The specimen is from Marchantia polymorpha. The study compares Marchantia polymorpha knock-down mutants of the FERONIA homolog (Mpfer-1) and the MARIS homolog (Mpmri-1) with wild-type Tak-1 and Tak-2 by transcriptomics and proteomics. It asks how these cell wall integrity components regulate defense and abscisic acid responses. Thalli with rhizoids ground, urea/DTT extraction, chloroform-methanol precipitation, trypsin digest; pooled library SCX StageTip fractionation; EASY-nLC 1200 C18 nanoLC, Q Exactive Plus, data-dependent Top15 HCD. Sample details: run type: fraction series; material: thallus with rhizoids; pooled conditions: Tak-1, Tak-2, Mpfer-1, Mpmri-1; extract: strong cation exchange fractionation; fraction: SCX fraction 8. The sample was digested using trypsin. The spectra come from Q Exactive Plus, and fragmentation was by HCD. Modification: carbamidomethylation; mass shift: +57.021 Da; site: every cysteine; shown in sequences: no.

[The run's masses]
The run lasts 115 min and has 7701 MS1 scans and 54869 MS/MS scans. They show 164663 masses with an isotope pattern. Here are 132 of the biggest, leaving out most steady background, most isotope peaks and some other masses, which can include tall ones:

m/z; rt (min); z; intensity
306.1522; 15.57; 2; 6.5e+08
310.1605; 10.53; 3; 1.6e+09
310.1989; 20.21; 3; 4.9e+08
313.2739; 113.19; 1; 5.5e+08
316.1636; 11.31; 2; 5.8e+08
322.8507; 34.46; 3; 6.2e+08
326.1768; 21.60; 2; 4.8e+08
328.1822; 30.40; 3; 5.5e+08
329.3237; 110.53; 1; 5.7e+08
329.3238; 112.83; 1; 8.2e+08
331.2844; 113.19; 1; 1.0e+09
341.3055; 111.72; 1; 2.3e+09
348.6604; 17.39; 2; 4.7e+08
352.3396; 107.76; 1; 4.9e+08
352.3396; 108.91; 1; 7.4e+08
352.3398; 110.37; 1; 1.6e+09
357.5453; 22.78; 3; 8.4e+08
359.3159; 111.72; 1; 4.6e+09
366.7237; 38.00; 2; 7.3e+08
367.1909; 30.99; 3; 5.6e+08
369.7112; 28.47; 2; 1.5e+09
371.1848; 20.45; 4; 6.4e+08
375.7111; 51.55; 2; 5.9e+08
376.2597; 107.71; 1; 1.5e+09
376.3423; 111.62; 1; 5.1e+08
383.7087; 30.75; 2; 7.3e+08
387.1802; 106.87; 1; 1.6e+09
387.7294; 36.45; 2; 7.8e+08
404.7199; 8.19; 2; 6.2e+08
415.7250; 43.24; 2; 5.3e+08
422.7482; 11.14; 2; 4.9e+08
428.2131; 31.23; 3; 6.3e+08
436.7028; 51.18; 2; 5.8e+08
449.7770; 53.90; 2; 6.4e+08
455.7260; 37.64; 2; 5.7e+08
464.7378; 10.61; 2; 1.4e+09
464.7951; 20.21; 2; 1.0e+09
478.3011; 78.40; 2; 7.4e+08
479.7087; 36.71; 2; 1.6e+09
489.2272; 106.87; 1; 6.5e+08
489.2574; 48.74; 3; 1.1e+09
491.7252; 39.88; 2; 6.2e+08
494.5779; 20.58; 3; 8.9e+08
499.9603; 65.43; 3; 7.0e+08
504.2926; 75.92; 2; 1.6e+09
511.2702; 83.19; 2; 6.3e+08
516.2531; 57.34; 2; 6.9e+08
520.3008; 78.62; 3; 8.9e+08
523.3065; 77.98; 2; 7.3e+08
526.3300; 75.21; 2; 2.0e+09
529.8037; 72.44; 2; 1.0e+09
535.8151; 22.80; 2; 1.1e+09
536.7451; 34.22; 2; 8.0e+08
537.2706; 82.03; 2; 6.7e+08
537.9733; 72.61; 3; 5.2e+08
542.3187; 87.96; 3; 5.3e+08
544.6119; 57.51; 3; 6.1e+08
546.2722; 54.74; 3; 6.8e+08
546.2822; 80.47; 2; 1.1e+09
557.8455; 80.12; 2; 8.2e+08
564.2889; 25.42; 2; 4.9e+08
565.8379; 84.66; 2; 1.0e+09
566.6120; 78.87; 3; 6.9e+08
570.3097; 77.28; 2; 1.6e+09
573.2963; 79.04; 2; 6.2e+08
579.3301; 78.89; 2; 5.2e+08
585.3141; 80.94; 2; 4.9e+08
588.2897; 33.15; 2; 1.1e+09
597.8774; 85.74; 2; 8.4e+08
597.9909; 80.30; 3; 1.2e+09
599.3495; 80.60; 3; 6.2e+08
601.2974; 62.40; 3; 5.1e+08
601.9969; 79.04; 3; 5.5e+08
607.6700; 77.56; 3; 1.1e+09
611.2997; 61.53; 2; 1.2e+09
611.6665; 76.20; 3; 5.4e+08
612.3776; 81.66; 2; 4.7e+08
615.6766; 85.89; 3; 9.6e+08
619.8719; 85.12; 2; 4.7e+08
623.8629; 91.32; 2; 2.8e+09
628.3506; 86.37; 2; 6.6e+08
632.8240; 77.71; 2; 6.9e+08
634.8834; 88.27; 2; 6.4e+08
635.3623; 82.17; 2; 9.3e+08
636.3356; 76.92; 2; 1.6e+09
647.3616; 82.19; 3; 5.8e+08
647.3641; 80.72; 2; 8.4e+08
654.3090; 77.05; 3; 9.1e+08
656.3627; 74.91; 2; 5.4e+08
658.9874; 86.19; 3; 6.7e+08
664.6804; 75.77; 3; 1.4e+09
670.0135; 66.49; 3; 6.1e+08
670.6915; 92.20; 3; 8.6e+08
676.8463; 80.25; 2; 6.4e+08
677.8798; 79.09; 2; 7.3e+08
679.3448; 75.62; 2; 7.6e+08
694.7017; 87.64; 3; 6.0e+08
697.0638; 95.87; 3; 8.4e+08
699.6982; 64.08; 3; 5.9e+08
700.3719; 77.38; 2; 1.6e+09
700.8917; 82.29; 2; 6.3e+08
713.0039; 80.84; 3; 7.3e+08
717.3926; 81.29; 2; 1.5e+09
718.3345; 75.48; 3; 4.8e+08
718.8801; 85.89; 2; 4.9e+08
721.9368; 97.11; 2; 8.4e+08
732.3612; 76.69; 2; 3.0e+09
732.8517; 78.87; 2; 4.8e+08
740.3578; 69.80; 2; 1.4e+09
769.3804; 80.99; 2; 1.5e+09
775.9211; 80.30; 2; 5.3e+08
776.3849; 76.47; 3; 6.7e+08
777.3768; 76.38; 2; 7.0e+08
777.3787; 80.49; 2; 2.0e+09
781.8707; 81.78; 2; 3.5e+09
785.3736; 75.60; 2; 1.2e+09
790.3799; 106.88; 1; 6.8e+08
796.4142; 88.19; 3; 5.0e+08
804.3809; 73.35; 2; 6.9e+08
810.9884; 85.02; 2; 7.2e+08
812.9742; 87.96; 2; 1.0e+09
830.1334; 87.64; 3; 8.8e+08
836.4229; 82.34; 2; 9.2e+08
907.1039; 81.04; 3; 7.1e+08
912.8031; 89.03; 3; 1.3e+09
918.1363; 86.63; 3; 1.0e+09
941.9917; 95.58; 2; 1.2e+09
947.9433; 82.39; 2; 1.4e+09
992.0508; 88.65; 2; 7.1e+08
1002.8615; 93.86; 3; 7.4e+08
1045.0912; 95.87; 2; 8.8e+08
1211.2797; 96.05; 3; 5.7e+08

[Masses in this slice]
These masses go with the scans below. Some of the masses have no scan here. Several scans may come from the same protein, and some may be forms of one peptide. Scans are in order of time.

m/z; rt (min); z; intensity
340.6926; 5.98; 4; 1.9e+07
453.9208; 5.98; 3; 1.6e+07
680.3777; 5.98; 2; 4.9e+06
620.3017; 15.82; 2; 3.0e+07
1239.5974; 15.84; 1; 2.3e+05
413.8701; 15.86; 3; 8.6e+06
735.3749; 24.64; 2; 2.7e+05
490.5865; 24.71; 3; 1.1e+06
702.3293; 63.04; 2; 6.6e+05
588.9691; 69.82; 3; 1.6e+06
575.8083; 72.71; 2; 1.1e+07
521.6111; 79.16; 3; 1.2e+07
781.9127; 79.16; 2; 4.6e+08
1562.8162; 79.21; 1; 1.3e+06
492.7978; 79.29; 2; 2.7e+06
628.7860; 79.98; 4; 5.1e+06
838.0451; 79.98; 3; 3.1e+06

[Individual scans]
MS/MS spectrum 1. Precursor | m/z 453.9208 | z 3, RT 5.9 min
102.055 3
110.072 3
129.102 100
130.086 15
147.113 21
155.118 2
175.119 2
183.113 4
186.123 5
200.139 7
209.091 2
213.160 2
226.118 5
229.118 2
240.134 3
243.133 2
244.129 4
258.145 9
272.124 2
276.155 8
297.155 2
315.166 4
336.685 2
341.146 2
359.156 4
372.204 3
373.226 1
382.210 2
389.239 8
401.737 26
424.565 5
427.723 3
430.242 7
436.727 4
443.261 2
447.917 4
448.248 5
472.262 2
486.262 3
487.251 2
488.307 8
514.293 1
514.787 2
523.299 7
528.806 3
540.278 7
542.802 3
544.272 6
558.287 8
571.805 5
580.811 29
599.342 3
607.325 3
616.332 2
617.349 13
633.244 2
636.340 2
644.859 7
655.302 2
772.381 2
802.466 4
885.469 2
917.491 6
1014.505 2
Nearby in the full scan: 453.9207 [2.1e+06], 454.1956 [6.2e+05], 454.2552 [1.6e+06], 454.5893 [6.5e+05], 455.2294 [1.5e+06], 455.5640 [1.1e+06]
Leading candidate: KRLSEEVELEK (fairly high, 85%); or KRLSEEEVLEK (very low, 10%)
Source protein: Uncharacterized protein (AXG93_4266s1000, A0A176VT38)
Fragment matches for the first candidate:
imm E 102.055
y1-H2O 129.102
y1-NH3 130.086
y1 147.113
y2-H2O 258.145
y2 276.155
b6++ 372.204
y3 389.239
prec-H2O+++ 447.917
prec-NH3+++ 448.248
b8++ 486.262
b9++ 542.802
y5-H2O 599.342
b10++ 607.325
y10++ 616.332
y5 617.349

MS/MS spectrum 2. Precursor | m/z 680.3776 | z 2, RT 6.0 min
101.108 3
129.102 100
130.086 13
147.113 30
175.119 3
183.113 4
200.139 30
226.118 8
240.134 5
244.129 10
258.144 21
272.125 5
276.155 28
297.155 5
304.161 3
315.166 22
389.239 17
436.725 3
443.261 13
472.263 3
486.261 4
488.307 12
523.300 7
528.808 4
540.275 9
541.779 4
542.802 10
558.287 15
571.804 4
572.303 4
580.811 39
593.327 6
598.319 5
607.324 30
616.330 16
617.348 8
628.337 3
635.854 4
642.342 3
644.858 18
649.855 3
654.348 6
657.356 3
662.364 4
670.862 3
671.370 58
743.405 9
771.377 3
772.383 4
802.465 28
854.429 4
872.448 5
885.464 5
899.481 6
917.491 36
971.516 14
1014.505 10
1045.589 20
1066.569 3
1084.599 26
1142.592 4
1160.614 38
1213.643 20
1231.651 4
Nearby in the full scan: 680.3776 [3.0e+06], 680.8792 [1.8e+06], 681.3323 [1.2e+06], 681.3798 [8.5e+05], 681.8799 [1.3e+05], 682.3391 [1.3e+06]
Leading candidate: KRLSEEEVLEK (low, 50%); or KRLSEEVELEK (very low, 20%); or something else (very low, 30%)
Fragment matches for the first candidate:
a1 101.108
y1-H2O 129.102
y1-NH3 130.086
y1 147.113
y2-H2O 258.144
y2 276.155
y3 389.239
b7++ 436.725
b8++ 486.261
y4 488.307
b9++ 542.802
b10-H2O++ 598.319
b10++ 607.324
y10++ 616.330
y5 617.348
prec-H2O++ 671.370
b6 743.405
b7-H2O 854.429
b7 872.448
b8 971.516
b9 1084.599
b10 1213.643
y10 1231.651

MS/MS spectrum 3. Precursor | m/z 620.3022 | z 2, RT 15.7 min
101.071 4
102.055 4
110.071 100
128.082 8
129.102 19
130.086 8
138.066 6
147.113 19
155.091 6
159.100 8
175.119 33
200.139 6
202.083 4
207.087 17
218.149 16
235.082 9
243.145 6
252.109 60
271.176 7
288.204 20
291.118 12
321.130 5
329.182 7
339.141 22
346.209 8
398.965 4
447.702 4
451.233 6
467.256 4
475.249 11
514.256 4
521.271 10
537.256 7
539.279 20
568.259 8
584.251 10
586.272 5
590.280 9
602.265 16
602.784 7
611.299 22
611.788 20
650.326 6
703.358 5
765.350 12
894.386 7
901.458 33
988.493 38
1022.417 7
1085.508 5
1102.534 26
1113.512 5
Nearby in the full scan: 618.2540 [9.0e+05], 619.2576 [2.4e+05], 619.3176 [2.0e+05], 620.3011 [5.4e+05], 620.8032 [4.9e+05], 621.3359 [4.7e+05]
Leading candidate: HNSPTLDEQAK (high, 99%)
Source protein: Glycine cleavage system P protein (AXG93_1062s1130, A0A176W5Y8)
Fragment matches:
imm Q 101.071
imm E 102.055
imm H 110.071
y1-H2O 129.102
y1-NH3 130.086
y1 147.113
y2-H2O 200.139
NS internal 202.083
y2 218.149
b2-NH3 235.082
b2 252.109
b3-H2O 321.130
y3-NH3 329.182
b3 339.141
y3 346.209
b8++ 447.702
y8++ 451.233
y4 475.249
y5 590.280
prec-H2O++ 611.299
prec-NH3++ 611.788
b6 650.326
y6 703.358
b7 765.350
b8 894.386
y8 901.458
y9 988.493
y10-NH3 1085.508
y10 1102.534

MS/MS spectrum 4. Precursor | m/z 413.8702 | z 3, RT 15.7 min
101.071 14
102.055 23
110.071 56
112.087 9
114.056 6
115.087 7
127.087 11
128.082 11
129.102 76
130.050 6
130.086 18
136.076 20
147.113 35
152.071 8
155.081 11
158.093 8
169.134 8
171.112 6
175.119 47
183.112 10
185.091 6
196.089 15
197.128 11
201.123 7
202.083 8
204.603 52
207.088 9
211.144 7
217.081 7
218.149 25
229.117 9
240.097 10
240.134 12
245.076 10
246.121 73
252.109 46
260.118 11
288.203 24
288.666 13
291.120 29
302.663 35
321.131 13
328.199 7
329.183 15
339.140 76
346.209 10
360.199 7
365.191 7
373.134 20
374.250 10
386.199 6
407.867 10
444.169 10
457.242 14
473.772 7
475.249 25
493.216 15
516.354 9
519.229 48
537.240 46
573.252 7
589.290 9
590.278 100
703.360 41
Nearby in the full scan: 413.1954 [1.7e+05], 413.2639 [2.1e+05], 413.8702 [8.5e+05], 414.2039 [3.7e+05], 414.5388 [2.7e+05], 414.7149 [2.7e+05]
The same neutral mass as scan 3, in a different charge state and at about the same time. The peaks in common include that scan's b2, b3, y1, y2, y3, y4, y5 and y6.
Leading candidate: HNSPTLDEQAK (high, 99%)
Source protein: Glycine cleavage system P protein (AXG93_1062s1130, A0A176W5Y8)
Fragment matches:
imm Q 101.071
imm E 102.055
imm H 110.071
y1-H2O 129.102
y1-NH3 130.086
y1 147.113
SP internal 185.091
y2-NH3 201.123
NS internal 202.083
DE-CO internal 217.081
y2 218.149
LD internal 229.117
DE internal 245.076
b2 252.109
b5-H2O++ 260.118
b3-H2O 321.131
y3-H2O 328.199
y3-NH3 329.183
b3 339.140
y3 346.209
DEQ internal 373.134
prec-H2O+++ 407.867
DEQA internal 444.169
y4-H2O 457.242
y4 475.249
b5-H2O 519.229
b5 537.240
y5-NH3 573.252
y5 590.278
y6 703.360

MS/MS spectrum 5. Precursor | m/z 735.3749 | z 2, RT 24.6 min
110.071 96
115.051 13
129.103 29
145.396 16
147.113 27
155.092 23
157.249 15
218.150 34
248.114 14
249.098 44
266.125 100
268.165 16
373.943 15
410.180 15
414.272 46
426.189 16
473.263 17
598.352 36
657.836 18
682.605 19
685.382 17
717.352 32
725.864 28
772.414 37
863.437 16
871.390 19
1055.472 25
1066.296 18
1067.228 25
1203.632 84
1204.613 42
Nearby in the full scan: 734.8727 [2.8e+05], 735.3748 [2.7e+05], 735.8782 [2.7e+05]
Leading candidate: HQGSSSISSPSPVAK via the M+1 peak (high, 99%)
Source protein: Phospholipid/glycerol acyltransferase domain-containing protein (Mp_3g20640, A0AAF6B2Z8)
Fragment matches:
imm H 110.071
y1-H2O 129.103
y1 147.113
y2 218.150
b2-H2O 248.114
b2-NH3 249.098
b2 266.125
PVA internal 268.165
b4 410.180
y4 414.272
y6 598.352
y14-NH3++ 657.836
y7 685.382
prec-H2O++ 725.864
y8 772.414
b9 871.390
b11 1055.472
y13 1203.632

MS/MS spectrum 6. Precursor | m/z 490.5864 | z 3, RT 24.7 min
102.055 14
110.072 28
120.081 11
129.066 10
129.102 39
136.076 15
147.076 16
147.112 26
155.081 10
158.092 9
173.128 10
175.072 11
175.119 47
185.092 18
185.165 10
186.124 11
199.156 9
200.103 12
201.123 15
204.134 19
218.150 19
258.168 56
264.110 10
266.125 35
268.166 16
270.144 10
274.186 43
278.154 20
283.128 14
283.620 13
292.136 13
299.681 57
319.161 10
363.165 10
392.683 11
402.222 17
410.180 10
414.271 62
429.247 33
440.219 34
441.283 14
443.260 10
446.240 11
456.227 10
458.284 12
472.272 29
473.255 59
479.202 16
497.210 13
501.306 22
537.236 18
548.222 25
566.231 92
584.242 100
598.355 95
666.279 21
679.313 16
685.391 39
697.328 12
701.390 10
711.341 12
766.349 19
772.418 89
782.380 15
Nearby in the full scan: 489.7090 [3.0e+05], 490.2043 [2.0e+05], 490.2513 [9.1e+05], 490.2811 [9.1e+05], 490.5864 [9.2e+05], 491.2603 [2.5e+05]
Leading candidate: HQGSSSISSPSPVAK via the M+1 peak (high, 99%)
Source protein: Phospholipid/glycerol acyltransferase domain-containing protein (Mp_3g20640, A0AAF6B2Z8)
Fragment matches:
imm H 110.072
y1-H2O 129.102
SS-CO internal 147.076
y1 147.112
SS internal 175.072
SP internal 185.092
y2-NH3 201.123
y2 218.150
b2 266.125
PVA internal 268.166
b6-H2O++ 283.620
y6++ 299.681
b8++ 392.683
b4 410.180
y4 414.271
y9++ 443.260
b5-H2O 479.202
b5 497.210
y5 501.306
b6-H2O 566.231
b6 584.242
y6 598.355
b7-H2O 679.313
y7 685.391
b7 697.328
b8-H2O 766.349
y8 772.418

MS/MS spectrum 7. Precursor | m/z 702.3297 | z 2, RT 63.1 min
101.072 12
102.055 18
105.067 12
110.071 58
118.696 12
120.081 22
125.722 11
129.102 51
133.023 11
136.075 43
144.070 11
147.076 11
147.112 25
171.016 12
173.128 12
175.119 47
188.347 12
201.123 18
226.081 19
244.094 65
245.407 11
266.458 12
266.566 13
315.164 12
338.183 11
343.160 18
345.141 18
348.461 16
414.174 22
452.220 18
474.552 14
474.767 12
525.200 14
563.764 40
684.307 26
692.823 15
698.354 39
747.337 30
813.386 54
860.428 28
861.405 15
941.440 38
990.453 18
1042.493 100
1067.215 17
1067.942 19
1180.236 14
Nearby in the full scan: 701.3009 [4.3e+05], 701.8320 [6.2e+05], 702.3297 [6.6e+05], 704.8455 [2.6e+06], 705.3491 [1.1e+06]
Leading candidate: no reliable match

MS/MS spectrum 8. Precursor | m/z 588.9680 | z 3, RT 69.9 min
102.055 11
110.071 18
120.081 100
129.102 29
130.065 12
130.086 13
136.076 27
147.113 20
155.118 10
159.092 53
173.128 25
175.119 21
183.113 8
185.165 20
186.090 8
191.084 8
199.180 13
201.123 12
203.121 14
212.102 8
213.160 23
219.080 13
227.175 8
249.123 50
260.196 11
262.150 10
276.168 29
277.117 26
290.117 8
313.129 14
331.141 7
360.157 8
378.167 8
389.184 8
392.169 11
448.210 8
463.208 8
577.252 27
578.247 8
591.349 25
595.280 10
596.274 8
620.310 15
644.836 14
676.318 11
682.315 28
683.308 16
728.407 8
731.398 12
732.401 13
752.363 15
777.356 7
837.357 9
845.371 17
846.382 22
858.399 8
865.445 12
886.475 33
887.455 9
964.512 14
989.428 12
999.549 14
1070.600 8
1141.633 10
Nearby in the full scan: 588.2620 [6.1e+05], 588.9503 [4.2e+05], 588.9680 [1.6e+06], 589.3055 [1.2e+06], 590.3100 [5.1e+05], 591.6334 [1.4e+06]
Leading candidate: FETVM(ox)AAIGTHPAYIK (fairly high, 90%)
Source protein: PDZ domain-containing protein (AXG93_601s1100, A0A176WN46)
Fragment matches:
imm E 102.055
imm H 110.071
imm F 120.081
y1-H2O 129.102
y1-NH3 130.086
imm Y 136.076
y1 147.113
a2 249.123
y2 260.196
b2 277.117
M(ox)AA internal 290.117
b3-H2O 360.157
b3 378.167
VM(ox)AA internal 389.184
y5 591.349
y12++ 644.836
y6 728.407
y8 886.475
y10 1070.600
y11 1141.633

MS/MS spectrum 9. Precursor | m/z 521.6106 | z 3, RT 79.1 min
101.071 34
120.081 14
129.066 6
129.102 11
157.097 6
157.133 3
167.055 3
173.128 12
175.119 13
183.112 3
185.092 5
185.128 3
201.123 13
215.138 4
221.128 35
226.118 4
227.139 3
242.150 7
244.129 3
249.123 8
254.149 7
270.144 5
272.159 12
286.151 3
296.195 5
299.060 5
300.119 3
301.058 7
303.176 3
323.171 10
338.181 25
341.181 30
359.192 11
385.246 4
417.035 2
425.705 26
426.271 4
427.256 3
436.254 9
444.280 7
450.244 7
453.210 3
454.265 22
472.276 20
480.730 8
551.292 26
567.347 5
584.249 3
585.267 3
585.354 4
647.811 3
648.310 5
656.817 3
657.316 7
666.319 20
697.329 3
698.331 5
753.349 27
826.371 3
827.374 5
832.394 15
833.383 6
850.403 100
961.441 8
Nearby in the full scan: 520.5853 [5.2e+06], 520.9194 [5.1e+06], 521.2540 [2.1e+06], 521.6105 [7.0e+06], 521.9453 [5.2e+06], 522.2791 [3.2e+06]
Leading candidate: ISLSALQPSDTFQR (high, 99%)
Source protein: Glycine cleavage system P protein (AXG93_1062s1130, A0A176W5Y8)
Fragment matches:
imm Q 101.071
imm F 120.081
PS-CO internal 157.097
AL-CO internal 157.133
a2 173.128
y1 175.119
b2-H2O 183.112
PS internal 185.092
AL internal 185.128
b2 201.123
TF-CO internal 221.128
QP internal 226.118
LQ internal 242.150
TF internal 249.123
LSA-H2O internal 254.149
LSA internal 272.159
y2-NH3 286.151
b3-H2O 296.195
PSD internal 300.119
y2 303.176
SLSA internal 359.192
LSAL internal 385.246
y7++ 425.705
a5 444.280
y3 450.244
b5-H2O 454.265
b5 472.276
y8-H2O++ 480.730
y4 551.292
b6-H2O 567.347
b6 585.354
y5-H2O 648.310
y5 666.319
y6 753.349
y7-H2O 832.394
y7-NH3 833.383
y7 850.403
y8-NH3 961.441

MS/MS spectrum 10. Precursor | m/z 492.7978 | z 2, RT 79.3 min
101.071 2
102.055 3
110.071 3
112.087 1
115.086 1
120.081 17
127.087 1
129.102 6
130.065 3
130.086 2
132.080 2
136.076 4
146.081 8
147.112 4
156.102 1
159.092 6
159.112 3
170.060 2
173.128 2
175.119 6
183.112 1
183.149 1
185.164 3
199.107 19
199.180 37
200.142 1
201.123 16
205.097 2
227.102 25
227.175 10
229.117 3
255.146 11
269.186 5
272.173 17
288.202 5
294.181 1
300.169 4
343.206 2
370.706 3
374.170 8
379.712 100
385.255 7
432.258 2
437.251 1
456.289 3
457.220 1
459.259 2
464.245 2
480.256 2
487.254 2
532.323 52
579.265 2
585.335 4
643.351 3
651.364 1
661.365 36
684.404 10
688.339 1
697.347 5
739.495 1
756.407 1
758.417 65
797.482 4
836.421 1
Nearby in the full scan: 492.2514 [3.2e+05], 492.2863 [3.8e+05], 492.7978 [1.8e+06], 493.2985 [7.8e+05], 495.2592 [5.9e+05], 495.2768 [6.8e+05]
Leading candidate: LLPEFIPR (high, 99%)
Source protein: Phospholipid/glycerol acyltransferase domain-containing protein (Mp_3g20640, A0AAF6B2Z8)
Fragment matches:
imm E 102.055
imm R-NH3 112.087
imm F 120.081
y1 175.119
PE-CO internal 199.107
a2 199.180
PE internal 227.102
b2 227.175
y2-NH3 255.146
y2 272.173
y6-H2O++ 370.706
PEF internal 374.170
y6++ 379.712
y3 385.255
LPEF internal 487.254
y4 532.323
y5-H2O 643.351
y5 661.365
y6 758.417

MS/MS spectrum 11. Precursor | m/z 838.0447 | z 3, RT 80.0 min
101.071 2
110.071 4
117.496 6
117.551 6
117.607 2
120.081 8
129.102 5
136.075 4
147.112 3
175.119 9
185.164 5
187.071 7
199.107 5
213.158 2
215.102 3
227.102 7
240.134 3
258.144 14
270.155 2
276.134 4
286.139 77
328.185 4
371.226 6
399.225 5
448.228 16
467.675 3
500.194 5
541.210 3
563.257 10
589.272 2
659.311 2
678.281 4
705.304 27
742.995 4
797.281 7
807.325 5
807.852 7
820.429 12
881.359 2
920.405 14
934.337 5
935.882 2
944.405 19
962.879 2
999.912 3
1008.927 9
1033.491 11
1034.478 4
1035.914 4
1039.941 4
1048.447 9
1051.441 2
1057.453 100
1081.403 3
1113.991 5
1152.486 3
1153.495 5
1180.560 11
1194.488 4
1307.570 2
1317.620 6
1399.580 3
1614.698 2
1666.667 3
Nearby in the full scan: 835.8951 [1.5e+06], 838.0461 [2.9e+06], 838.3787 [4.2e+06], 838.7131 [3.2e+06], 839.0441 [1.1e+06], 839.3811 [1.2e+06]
Leading candidate: ADVLPEGTDCHHFILEDDWSR (high, 99%)
Source protein: prolycopene isomerase (Mp_5g24430, A0AAF6BLT6)
Fragment matches:
imm H 110.071
imm F 120.081
y1 175.119
VL-CO internal 185.164
b2 187.071
PE-CO internal 199.107
VL internal 213.158
DV internal 215.102
PE internal 227.102
a3 258.144
b3 286.139
DVL internal 328.185
a4 371.226
b4 399.225
y3 448.228
PEGTD internal 500.194
y4 563.257
y10++ 659.311
y5 678.281
y18+++ 742.995
y6 807.325
y12++ 807.852
y7 920.405
y15++ 944.405
y16-H2O++ 999.912
y16++ 1008.927
y8 1033.491
y17-H2O++ 1048.447
y17++ 1057.453
y18++ 1113.991
y9 1180.560
y10 1317.620
y12 1614.698

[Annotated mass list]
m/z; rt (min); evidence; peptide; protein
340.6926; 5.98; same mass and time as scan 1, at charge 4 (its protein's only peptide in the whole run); KRLSEEVELEK; Uncharacterized protein (A0A176VT38) (rests on one peptide)
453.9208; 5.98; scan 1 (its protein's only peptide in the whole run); KRLSEEVELEK; Uncharacterized protein (A0A176VT38) (rests on one peptide)
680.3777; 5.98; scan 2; KRLSEEEVLEK (uncertain); -
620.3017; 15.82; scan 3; HNSPTLDEQAK; Glycine cleavage system P protein (A0A176W5Y8)
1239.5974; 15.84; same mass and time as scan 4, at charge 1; HNSPTLDEQAK; Glycine cleavage system P protein (A0A176W5Y8)
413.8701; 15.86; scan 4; HNSPTLDEQAK; Glycine cleavage system P protein (A0A176W5Y8)
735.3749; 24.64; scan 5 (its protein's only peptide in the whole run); HQGSSSISSPSPVAK via the M+1 peak; Phospholipid/glycerol acyltransferase domain-containing protein (A0AAF6B2Z8) (rests on one peptide)
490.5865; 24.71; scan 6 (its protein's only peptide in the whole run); HQGSSSISSPSPVAK via the M+1 peak; Phospholipid/glycerol acyltransferase domain-containing protein (A0AAF6B2Z8) (rests on one peptide)
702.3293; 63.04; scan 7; unlabelled; -
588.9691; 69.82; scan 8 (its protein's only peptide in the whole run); FETVM(ox)AAIGTHPAYIK; PDZ domain-containing protein (A0A176WN46) (rests on one peptide)
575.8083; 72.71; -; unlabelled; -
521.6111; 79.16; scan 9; ISLSALQPSDTFQR; Glycine cleavage system P protein (A0A176W5Y8)
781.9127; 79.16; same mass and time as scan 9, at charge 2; ISLSALQPSDTFQR; Glycine cleavage system P protein (A0A176W5Y8)
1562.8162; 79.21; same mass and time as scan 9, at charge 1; ISLSALQPSDTFQR; Glycine cleavage system P protein (A0A176W5Y8)
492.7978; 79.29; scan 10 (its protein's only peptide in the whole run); LLPEFIPR; Phospholipid/glycerol acyltransferase domain-containing protein (A0AAF6B2Z8) (rests on one peptide)
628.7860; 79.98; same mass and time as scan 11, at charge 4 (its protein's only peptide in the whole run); ADVLPEGTDCHHFILEDDWSR; prolycopene isomerase (A0AAF6BLT6) (rests on one peptide)
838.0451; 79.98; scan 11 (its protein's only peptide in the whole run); ADVLPEGTDCHHFILEDDWSR; prolycopene isomerase (A0AAF6BLT6) (rests on one peptide)

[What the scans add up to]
- Scans 3, 4 and 9: 2 peptides of Glycine cleavage system P protein (AXG93_1062s1130, A0A176W5Y8). These scans cover residues 72-85 and 87-97 of its 1043 residues.
- Scans 5, 6 and 10: 2 peptides of Phospholipid/glycerol acyltransferase domain-containing protein (Mp_3g20640, A0AAF6B2Z8). These scans cover residues 409-423 and 706-713 of its 737 residues.